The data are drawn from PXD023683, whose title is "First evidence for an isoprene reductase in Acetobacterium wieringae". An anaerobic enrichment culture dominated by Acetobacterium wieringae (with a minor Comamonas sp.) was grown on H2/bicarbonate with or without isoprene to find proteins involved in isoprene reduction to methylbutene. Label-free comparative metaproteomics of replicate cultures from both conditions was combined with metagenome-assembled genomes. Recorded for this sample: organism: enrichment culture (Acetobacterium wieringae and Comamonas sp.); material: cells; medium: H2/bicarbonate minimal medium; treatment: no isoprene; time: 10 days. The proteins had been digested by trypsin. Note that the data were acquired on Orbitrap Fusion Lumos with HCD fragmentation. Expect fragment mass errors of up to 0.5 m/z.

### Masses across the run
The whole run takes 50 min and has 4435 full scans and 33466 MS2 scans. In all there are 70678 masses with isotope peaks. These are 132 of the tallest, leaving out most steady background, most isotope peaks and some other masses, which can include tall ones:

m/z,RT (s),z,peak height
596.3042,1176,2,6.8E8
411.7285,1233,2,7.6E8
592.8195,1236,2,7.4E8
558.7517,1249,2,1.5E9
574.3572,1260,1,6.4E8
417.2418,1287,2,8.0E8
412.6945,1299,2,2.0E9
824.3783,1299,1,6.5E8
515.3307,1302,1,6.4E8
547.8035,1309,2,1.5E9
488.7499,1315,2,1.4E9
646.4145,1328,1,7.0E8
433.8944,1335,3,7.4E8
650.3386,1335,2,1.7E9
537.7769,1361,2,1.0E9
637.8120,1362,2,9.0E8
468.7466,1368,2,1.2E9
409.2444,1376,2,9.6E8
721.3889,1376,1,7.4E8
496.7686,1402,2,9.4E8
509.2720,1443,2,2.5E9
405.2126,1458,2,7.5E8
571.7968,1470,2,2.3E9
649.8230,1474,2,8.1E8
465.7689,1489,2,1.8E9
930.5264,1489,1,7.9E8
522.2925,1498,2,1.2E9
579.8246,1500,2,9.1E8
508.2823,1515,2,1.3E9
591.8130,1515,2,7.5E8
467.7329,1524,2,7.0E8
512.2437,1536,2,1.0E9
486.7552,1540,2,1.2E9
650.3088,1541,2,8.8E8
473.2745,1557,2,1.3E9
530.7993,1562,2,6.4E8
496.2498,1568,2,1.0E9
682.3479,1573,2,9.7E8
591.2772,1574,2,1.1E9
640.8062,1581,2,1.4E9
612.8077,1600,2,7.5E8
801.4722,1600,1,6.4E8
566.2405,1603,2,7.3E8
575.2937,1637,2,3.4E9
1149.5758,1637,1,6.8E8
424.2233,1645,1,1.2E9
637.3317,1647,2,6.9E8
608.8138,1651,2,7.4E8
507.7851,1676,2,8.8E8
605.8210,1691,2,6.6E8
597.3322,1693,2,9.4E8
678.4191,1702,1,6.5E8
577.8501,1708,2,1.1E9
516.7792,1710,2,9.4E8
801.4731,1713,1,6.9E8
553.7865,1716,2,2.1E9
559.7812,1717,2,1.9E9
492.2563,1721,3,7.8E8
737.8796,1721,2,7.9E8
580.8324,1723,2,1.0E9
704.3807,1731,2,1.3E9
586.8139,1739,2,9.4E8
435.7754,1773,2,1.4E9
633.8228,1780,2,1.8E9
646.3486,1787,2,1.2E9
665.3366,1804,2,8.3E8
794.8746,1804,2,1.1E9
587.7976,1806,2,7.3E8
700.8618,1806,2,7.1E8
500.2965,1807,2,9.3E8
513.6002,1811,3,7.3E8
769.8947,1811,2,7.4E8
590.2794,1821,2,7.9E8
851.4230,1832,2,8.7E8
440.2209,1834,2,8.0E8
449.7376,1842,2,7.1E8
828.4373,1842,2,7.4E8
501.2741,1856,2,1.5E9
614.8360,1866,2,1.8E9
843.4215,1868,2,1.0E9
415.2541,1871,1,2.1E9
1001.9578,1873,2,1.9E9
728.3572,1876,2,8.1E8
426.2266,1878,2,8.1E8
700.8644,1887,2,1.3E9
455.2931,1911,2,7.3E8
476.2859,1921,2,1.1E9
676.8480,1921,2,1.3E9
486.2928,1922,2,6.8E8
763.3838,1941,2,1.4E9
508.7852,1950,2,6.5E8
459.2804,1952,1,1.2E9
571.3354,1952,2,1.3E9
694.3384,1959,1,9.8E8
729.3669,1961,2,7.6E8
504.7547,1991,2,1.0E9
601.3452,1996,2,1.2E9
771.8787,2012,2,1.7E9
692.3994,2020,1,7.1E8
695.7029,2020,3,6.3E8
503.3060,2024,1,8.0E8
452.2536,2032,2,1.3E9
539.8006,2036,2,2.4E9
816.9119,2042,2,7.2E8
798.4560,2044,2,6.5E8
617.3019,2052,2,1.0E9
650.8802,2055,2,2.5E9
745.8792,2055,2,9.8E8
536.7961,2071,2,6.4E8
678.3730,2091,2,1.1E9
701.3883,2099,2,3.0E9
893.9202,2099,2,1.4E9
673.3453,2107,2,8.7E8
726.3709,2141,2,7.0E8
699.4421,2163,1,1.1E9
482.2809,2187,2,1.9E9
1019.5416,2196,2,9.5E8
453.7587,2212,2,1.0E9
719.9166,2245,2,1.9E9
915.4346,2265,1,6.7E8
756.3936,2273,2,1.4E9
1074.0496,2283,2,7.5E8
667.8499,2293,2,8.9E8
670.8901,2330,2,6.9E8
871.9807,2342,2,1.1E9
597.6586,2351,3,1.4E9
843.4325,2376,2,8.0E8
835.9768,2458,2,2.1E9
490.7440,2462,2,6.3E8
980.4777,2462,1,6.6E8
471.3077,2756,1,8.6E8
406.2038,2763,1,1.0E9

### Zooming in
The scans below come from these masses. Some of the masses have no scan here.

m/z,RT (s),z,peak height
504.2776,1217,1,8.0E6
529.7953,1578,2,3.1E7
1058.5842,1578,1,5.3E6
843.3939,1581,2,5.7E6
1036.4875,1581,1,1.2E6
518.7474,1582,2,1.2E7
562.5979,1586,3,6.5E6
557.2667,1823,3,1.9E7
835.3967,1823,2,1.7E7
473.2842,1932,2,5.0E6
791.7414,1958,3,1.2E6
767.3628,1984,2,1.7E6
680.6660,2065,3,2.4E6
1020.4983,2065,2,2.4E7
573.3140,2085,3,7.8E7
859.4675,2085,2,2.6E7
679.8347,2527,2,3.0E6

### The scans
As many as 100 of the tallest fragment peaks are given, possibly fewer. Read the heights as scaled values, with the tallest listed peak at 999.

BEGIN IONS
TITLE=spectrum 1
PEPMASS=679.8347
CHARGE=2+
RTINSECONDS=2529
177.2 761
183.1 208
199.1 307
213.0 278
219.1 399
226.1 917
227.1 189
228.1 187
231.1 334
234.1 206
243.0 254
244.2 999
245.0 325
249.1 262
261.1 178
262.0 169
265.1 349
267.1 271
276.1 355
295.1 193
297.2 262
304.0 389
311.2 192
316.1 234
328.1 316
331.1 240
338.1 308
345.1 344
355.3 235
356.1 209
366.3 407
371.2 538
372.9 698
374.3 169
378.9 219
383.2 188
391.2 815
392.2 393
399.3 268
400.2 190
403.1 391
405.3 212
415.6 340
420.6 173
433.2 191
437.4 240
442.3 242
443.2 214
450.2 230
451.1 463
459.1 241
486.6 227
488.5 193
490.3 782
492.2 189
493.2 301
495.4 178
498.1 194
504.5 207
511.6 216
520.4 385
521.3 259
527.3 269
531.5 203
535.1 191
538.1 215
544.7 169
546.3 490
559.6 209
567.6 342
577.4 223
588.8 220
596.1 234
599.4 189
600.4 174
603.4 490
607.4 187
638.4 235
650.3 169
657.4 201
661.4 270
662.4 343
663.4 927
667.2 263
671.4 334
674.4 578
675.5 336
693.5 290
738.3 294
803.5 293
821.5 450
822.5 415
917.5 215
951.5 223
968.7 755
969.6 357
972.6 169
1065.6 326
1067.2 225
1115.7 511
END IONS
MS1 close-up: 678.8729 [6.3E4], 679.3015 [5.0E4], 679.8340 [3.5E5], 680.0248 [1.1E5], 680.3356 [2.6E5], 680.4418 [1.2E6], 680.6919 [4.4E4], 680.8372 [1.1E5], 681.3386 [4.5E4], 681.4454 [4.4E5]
Candidates:
1) ENFFFALVDKE - near certain, 99%
Interpreted peaks: {"244.2": "b2", "226.1": "b2-H2O", "391.2": "y3 or b3", "490.3": "y4", "968.7": "y8", "674.4": "y6", "1115.7": "y9", "603.4": "y5", "821.5": "y7", "969.6": "y8 isotope", "276.1": "y2", "675.5": "y6 isotope", "803.5": "y7-H2O", "951.5": "b8-NH3 or y8-NH3", "657.4": "y6-NH3 or a5", "374.3": "b3-NH3 or y3-NH3"}

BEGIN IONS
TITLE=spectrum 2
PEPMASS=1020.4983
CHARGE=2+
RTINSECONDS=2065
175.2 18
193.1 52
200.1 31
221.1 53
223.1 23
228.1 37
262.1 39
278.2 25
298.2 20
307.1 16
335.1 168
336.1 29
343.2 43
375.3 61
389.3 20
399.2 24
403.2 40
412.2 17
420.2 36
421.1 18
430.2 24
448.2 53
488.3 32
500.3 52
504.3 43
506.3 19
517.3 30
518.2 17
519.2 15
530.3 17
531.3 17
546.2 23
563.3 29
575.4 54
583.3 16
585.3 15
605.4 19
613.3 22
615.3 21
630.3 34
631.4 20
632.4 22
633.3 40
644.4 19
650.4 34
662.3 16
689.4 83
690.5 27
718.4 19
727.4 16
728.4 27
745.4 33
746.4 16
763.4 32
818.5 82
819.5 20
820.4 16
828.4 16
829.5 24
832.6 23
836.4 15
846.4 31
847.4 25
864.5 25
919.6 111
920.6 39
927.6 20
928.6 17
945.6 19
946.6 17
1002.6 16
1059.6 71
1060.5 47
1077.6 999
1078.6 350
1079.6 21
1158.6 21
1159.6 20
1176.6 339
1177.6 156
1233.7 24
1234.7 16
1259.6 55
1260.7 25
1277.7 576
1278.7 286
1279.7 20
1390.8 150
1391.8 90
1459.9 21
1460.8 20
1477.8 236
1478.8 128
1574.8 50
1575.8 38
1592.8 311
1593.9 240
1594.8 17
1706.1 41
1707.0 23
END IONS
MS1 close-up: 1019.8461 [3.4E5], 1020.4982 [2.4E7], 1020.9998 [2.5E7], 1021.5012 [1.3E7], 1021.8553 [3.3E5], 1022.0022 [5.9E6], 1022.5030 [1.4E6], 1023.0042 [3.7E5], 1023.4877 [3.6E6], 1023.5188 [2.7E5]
Candidates:
1) GYNIDSLTVGTTENAELSR - near certain, 99%
Interpreted peaks: {"1077.6": "y10", "1277.7": "y12", "1078.6": "y10 isotope", "1176.6": "y11", "1592.8": "y15", "1278.7": "y12 isotope", "1593.9": "y15 isotope", "1477.8": "y14", "335.1": "b3", "1177.6": "y11 isotope", "1390.8": "y13", "1478.8": "y14 isotope", "919.6": "y8", "1391.8": "y13 isotope", "689.4": "y6", "818.5": "y7", "1059.6": "y10-H2O", "375.3": "y3", "1259.6": "y12-H2O", "575.4": "y5", "221.1": "b2", "448.2": "b4", "193.1": "a2", "1574.8": "y15-H2O", "504.3": "y4", "1706.1": "y16", "633.3": "b6-NH3", "920.6": "y8 isotope", "262.1": "y2", "420.2": "a4", "650.4": "b6", "745.4": "b7-H2O", "763.4": "b7", "846.4": "b8-H2O", "563.3": "b5", "690.5": "y6 isotope", "864.5": "b8", "430.2": "b4-H2O", "1707.0": "y16 isotope", "546.2": "b5-NH3", "632.4": "b6-H2O", "1158.6": "y11-H2O", "1459.9": "y14-H2O", "819.5": "y7 isotope", "175.2": "y1"}

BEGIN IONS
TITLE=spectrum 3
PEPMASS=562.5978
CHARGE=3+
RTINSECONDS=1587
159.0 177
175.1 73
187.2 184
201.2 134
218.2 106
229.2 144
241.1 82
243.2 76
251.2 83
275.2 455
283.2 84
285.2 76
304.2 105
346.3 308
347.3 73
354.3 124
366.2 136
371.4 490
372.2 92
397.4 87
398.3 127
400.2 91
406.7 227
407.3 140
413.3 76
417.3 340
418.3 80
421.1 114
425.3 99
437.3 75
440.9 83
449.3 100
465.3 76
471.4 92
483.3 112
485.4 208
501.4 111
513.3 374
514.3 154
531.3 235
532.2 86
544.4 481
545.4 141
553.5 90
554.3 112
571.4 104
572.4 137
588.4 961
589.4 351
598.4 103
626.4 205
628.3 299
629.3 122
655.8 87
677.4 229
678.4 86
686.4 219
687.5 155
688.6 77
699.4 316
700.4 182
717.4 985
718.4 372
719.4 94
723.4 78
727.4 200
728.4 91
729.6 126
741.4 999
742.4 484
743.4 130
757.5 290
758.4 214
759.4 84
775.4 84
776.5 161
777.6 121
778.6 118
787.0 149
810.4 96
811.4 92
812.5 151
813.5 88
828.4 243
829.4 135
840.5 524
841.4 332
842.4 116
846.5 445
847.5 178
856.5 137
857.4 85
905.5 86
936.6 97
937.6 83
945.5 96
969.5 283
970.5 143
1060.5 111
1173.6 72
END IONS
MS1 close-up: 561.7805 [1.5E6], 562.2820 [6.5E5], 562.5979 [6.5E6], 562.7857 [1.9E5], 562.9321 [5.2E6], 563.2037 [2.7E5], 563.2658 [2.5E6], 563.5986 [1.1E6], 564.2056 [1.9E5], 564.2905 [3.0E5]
Candidates:
1) LDM(+15.99)HLDVEEGNAAGAK - near certain, 99%
Interpreted peaks: {"741.4": "b6", "717.4": "y8", "588.4": "y7", "840.5": "b7", "371.4": "b6++", "742.4": "b6 isotope", "275.2": "y3", "846.5": "y9", "513.3": "b4 or y6-H2O", "718.4": "y8 isotope", "589.4": "y7 isotope", "417.3": "y5", "841.4": "b7 isotope", "346.3": "y4", "969.5": "b8", "531.3": "y6", "626.4": "b5", "847.5": "y9 isotope", "812.5": "a7", "787.0": "y15++", "229.2": "b2", "970.5": "b8 isotope", "201.2": "a2 or y2-NH3", "729.6": "y14++", "1060.5": "y11", "218.2": "y2", "571.4": "y7-NH3", "945.5": "y10", "532.2": "y6 isotope", "418.3": "y5 isotope", "723.4": "b6-H2O", "1173.6": "y12"}

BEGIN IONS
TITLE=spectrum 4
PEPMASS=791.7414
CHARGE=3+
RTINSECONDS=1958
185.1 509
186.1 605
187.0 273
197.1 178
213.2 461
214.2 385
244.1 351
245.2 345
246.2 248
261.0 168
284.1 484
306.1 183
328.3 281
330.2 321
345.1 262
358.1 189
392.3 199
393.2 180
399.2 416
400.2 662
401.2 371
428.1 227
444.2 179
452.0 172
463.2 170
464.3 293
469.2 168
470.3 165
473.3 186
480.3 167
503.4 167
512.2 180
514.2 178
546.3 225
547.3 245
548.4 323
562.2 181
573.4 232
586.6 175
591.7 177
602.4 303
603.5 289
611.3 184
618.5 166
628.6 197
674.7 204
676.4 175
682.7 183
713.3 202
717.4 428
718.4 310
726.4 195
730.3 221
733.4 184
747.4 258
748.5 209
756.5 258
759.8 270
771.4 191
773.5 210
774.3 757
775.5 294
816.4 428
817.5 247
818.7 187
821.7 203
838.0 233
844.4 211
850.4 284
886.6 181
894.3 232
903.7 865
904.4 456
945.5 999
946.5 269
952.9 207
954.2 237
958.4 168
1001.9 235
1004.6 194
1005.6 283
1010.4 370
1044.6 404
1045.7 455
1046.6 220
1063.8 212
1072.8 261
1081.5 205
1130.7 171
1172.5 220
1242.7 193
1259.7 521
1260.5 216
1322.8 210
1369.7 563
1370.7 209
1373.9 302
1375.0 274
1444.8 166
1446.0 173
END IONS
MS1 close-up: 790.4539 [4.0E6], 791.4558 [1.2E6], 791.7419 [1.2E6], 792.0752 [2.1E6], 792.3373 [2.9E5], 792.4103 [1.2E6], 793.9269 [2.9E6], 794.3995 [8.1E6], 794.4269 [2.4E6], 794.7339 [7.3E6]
Candidates:
1) VLAANVMTEANSQVEVDEAVKR - near certain, 99%
Interpreted peaks: {"945.5": "y8", "903.7": "y16++", "1259.7": "y11", "185.1": "a2", "284.1": "b3", "213.2": "b2", "1045.7": "y19++", "717.4": "y6", "816.4": "y7", "1044.6": "y9", "1010.4": "y18++", "602.4": "y5", "946.5": "y8 isotope", "817.5": "y7 isotope", "838.0": "y15++", "1172.5": "y10", "1260.5": "y11 isotope", "952.9": "y17++", "1081.5": "y20++", "1242.7": "y11-NH3", "473.3": "y4", "886.6": "b17++", "469.2": "b5", "1444.8": "y13"}

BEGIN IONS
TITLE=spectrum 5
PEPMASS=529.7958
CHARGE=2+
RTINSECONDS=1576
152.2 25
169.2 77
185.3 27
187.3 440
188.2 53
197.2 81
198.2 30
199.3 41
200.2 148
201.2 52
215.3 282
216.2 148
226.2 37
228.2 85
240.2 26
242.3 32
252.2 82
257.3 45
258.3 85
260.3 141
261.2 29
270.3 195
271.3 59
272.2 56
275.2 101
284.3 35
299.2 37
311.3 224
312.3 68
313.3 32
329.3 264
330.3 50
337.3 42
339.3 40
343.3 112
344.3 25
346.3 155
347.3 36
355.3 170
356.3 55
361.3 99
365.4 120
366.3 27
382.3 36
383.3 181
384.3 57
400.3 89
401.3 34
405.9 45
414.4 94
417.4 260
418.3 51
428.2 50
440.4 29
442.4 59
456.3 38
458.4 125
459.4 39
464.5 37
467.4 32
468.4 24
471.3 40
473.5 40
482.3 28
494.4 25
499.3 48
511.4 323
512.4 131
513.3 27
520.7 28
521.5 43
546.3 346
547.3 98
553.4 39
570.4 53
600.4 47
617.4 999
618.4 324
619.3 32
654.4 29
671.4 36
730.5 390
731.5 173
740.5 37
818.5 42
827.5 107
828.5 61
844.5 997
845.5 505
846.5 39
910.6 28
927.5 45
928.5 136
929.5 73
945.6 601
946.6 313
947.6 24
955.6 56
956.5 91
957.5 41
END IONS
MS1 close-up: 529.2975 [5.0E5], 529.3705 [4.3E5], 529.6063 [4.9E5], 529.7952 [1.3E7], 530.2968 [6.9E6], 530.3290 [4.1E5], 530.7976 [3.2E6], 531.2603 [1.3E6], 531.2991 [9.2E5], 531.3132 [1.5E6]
Candidates:
1) ITNLAEAAQK - near certain, 99%
Interpreted peaks: {"617.4": "y6", "844.5": "y8", "945.6": "y9", "845.5": "y8 isotope", "187.3": "a2", "730.5": "y7", "546.3": "y5", "618.4": "y6 isotope", "946.6": "y9 isotope", "215.3": "b2", "329.3": "b3", "417.4": "y4", "311.3": "b3-H2O", "731.5": "y7 isotope", "346.3": "y3", "827.5": "y8-NH3", "275.2": "y2", "547.3": "y5 isotope", "414.4": "a4", "400.3": "y4-NH3", "258.3": "y2-NH3", "197.2": "b2-H2O", "828.5": "y8-NH3 isotope", "442.4": "b4", "418.3": "y4 isotope", "600.4": "y6-NH3", "257.3": "y2-H2O", "401.3": "y4-NH3 isotope"}

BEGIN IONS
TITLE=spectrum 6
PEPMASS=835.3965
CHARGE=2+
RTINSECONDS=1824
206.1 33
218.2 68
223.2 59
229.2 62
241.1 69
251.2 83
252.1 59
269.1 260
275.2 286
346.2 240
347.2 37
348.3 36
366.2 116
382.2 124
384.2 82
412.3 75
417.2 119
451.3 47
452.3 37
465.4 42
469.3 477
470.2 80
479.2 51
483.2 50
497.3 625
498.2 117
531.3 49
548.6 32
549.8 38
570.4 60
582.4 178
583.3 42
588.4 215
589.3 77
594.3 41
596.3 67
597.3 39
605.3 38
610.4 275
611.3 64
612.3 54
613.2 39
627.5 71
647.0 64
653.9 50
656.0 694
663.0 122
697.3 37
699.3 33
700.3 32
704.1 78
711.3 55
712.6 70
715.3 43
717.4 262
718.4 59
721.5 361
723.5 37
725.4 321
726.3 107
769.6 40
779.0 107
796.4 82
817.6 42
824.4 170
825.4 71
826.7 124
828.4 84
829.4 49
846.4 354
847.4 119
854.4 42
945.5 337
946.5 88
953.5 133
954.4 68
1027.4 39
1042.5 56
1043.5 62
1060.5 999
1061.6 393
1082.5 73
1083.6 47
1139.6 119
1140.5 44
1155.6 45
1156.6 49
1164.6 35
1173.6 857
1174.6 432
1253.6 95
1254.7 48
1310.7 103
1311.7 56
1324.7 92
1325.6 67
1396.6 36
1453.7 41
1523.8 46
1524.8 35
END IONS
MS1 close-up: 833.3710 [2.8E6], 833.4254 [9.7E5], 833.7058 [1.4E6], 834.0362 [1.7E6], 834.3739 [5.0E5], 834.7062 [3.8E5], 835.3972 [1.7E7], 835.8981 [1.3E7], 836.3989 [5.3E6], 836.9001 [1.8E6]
Compared with scan 3, the neutral mass is about 15.99 Da lighter. Recurring here: scan 3's y5, y6, y7, y8, y9, y10, y11 and y12. Shifted by that mass, divided by the ion's charge: that scan's b5 to 610.4, b6 to 725.4, b7 to 824.4, b8 to 953.5, y14++ to 721.5.
Candidates:
1) LDMHLDVEEGNAAGAK - near certain, 99%
Interpreted peaks: {"1060.5": "y11", "1173.6": "y12", "656.0": "y13++", "497.3": "b4", "469.3": "a4", "1174.6": "y12 isotope", "1061.6": "y11 isotope", "721.5": "y14++", "846.4": "y9", "945.5": "y10", "725.4": "b6", "275.2": "y3", "610.4": "b5", "717.4": "y8", "346.2": "y4", "588.4": "y7", "582.4": "a5", "824.4": "b7", "953.5": "b8", "826.7": "p-H2O++", "663.0": "b12++", "1139.6": "b10", "417.2": "y5", "847.4": "y9 isotope", "498.2": "b4 isotope", "726.3": "b6 isotope", "779.0": "y15++", "1310.7": "y13", "1253.6": "b11", "1324.7": "b12", "946.5": "y10 isotope", "828.4": "y9-H2O", "796.4": "a7", "589.3": "y7 isotope", "1082.5": "b9", "825.4": "b7 isotope", "218.2": "y2", "954.4": "b8 isotope", "1325.6": "b12 isotope", "611.3": "b5 isotope", "229.2": "b2", "1043.5": "y11-NH3", "718.4": "y8 isotope", "1042.5": "y11-H2O", "1311.7": "y13 isotope", "479.2": "b4-H2O", "531.3": "y6", "1156.6": "y12-NH3", "1254.7": "b11 isotope", "1083.6": "b9 isotope", "1523.8": "b15", "1155.6": "y12-H2O", "1140.5": "b10 isotope", "697.3": "a6", "1524.8": "b15 isotope", "699.3": "y8-H2O"}

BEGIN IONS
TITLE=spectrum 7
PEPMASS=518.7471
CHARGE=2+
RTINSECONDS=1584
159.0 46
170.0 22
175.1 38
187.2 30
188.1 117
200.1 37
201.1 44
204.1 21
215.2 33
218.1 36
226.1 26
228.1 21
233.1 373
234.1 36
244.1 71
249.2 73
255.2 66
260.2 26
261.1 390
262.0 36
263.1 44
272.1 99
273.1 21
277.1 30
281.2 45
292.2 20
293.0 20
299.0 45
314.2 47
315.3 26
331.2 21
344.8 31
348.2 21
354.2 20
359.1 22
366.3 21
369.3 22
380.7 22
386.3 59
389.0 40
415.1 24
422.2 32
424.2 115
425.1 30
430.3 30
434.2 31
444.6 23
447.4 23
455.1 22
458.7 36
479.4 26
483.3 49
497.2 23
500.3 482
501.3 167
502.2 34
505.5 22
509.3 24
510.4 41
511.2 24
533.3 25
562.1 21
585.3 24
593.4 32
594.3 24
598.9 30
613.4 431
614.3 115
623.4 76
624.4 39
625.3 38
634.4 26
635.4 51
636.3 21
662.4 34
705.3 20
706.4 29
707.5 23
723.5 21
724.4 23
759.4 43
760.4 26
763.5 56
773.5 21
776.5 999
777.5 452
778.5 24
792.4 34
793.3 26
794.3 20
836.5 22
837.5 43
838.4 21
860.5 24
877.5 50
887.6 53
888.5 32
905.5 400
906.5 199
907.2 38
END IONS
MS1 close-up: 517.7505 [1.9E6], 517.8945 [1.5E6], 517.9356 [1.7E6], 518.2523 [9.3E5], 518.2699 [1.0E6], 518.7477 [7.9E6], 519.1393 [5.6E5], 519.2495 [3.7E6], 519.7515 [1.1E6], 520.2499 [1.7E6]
Candidates:
1) MEYINNPR - near certain, 99%
Interpreted peaks: {"776.5": "y6", "500.3": "y4", "777.5": "y6 isotope", "613.4": "y5", "905.5": "y7", "261.1": "b2", "233.1": "a2", "906.5": "y7 isotope", "501.3": "y4 isotope", "614.3": "y5 isotope", "424.2": "b3", "272.1": "y2", "255.2": "y2-NH3", "386.3": "y3", "483.3": "y4-NH3", "759.4": "y6-NH3", "175.1": "y1", "425.1": "b3 isotope", "760.4": "y6-NH3 isotope"}

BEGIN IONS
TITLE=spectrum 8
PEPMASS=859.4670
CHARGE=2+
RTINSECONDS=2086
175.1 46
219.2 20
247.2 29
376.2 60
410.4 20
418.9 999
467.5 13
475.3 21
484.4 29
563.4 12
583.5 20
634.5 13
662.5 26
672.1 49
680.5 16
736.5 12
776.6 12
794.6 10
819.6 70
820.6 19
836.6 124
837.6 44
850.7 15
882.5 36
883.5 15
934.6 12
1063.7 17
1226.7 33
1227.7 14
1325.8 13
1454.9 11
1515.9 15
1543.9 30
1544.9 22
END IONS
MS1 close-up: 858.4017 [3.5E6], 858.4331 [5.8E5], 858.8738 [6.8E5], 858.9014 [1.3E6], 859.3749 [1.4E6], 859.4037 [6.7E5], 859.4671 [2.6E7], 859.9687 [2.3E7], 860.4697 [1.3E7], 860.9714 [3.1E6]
Candidates:
1) VFEVYEDPRVPLVR - near certain, 99%
Interpreted peaks: {"418.9": "y7++", "836.6": "y7", "819.6": "y7-NH3", "376.2": "b3", "672.1": "y11++", "175.1": "y1", "837.6": "y7 isotope", "882.5": "b7", "1226.7": "y10-NH3", "1543.9": "b13", "484.4": "y4", "247.2": "b2", "1544.9": "b13 isotope", "475.3": "b4", "583.5": "y5", "219.2": "a2", "820.6": "y7-NH3 isotope", "883.5": "b7 isotope", "1227.7": "y10-NH3 isotope"}

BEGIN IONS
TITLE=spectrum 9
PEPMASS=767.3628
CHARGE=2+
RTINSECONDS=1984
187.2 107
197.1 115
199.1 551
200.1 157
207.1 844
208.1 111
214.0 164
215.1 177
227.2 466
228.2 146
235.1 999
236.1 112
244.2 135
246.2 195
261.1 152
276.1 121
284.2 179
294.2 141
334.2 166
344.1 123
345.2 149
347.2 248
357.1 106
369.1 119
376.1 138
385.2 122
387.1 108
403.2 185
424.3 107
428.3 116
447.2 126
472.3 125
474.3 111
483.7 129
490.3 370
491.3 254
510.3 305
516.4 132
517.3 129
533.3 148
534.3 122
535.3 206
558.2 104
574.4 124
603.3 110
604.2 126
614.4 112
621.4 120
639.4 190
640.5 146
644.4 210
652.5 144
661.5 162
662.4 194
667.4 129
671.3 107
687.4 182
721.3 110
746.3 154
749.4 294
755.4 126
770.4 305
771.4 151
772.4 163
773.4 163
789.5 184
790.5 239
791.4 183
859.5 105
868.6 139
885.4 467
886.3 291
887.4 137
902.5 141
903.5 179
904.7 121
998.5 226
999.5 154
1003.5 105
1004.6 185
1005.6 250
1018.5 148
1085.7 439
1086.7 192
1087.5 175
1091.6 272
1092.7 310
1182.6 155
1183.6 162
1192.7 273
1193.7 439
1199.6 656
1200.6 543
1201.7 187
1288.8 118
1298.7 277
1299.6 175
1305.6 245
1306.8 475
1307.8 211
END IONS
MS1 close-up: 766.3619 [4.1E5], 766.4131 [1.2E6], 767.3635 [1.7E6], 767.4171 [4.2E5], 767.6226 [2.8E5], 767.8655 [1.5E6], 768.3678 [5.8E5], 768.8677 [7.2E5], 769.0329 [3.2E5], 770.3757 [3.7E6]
Candidates:
1) AYVN(+0.98)SLDMEYTVK - likely, 70%
2) AYVNSLDMEYTVK with an M+1 precursor - long shot, 15%
Deamidation and a 13C precursor both add about 1 Da.
Interpreted peaks, taking the likeliest candidate: {"235.1": "b2", "207.1": "a2", "1200.6": "y10", "885.4": "y7", "1085.7": "y9", "770.4": "y6", "510.3": "y4", "886.3": "y7 isotope", "347.2": "y3", "998.5": "y8", "246.2": "y2", "1086.7": "y9 isotope", "639.4": "y5", "1201.7": "y10 isotope", "1299.6": "y11", "334.2": "b3", "999.5": "y8 isotope", "771.4": "y6 isotope", "621.4": "y5-H2O or a6"}

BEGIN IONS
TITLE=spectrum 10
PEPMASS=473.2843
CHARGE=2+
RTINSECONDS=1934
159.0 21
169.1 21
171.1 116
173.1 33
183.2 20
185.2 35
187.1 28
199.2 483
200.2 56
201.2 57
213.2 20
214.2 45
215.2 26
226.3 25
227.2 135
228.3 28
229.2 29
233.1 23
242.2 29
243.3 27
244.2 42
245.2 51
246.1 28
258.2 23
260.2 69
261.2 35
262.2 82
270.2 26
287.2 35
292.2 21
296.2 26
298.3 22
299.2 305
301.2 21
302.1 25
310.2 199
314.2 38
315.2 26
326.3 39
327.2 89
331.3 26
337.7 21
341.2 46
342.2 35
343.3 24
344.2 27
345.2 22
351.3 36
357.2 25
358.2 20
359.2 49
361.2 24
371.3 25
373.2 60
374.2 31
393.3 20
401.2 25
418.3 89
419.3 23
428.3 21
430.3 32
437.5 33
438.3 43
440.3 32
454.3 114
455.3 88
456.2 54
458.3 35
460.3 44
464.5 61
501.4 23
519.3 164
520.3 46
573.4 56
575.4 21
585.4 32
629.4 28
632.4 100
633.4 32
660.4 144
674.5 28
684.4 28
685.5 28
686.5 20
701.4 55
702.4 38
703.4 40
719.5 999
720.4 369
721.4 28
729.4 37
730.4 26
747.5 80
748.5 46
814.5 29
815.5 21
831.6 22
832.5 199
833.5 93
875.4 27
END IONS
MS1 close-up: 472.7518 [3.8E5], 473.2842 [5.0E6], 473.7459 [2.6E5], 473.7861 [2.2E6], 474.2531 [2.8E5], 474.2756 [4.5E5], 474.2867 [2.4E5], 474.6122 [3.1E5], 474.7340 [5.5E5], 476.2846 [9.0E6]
Candidates:
1) LLSLTGVDK - near certain, 99%
Interpreted peaks: {"719.5": "y7", "199.2": "a2", "720.4": "y7 isotope", "832.5": "y8", "519.3": "y5", "227.2": "b2", "632.4": "y6", "833.5": "y8 isotope", "418.3": "y4", "262.2": "y2", "701.4": "y7-H2O", "245.2": "y2-NH3", "520.3": "y5 isotope", "314.2": "b3", "633.4": "y6 isotope", "585.4": "b6", "814.5": "y8-H2O", "684.4": "b7", "344.2": "y3-NH3", "296.2": "b3-H2O", "361.2": "y3", "419.3": "y4 isotope"}

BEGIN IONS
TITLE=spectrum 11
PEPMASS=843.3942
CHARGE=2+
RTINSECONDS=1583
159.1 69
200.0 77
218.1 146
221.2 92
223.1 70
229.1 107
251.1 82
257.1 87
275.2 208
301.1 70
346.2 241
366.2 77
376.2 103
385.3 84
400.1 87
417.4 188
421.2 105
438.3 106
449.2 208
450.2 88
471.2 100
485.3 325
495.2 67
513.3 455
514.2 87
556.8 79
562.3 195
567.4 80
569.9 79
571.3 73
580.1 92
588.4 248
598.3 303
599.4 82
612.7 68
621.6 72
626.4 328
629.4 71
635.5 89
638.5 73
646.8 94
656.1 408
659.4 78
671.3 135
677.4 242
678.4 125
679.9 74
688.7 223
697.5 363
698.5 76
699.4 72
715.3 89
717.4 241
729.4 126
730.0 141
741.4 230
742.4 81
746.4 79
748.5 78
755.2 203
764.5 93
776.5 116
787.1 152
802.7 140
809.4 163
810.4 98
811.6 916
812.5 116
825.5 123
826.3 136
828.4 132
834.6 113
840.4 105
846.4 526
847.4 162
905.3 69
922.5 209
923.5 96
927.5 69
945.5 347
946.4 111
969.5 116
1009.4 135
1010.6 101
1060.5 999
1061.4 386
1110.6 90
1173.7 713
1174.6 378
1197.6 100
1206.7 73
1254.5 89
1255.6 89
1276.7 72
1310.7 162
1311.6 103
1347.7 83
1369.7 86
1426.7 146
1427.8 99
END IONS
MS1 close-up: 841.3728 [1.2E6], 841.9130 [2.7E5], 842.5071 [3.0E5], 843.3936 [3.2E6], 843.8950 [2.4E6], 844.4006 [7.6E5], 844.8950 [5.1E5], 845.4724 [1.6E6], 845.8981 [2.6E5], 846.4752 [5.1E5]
The same neutral mass as scan 3, at another charge and at about the same time. Shared peaks include scan 3's y7, y8, y9, y10, y11, y12, y14++ and y15++.
Candidates:
1) LDM(+15.99)HLDVEEGNAAGAK - near certain, 99%
Interpreted peaks: {"1060.5": "y11", "1173.7": "y12", "846.4": "y9", "513.3": "b4", "656.1": "y13++", "1061.4": "y11 isotope", "1174.6": "y12 isotope", "945.5": "y10", "626.4": "b5", "485.3": "a4 or b8++", "598.3": "a5", "588.4": "y7", "346.2": "y4", "717.4": "y8", "741.4": "b6", "275.2": "y3", "417.4": "y5", "1310.7": "y13", "847.4": "y9 isotope", "787.1": "y15++", "218.1": "y2", "729.4": "y14++", "969.5": "b8", "834.6": "p-H2O++", "946.4": "y10 isotope", "229.1": "b2", "840.4": "b7", "376.2": "b3", "1311.6": "y13 isotope", "514.2": "b4 isotope", "742.4": "b6 isotope", "571.3": "y7-NH3", "927.5": "y10-H2O", "495.2": "b4-H2O"}

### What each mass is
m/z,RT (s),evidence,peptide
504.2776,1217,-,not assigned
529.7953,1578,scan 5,ITNLAEAAQK
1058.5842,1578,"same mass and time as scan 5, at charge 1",ITNLAEAAQK
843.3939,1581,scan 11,LDM(+15.99)HLDVEEGNAAGAK
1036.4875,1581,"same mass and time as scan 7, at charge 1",MEYINNPR
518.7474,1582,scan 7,MEYINNPR
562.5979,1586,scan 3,LDM(+15.99)HLDVEEGNAAGAK
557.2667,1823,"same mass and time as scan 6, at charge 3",LDMHLDVEEGNAAGAK
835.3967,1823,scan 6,LDMHLDVEEGNAAGAK
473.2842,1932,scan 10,LLSLTGVDK
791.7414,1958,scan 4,VLAANVMTEANSQVEVDEAVKR
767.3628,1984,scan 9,AYVN(+0.98)SLDMEYTVK (uncertain)
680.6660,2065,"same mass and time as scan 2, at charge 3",GYNIDSLTVGTTENAELSR
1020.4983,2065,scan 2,GYNIDSLTVGTTENAELSR
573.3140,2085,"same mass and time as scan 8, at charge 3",VFEVYEDPRVPLVR
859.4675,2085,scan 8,VFEVYEDPRVPLVR
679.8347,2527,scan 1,ENFFFALVDKE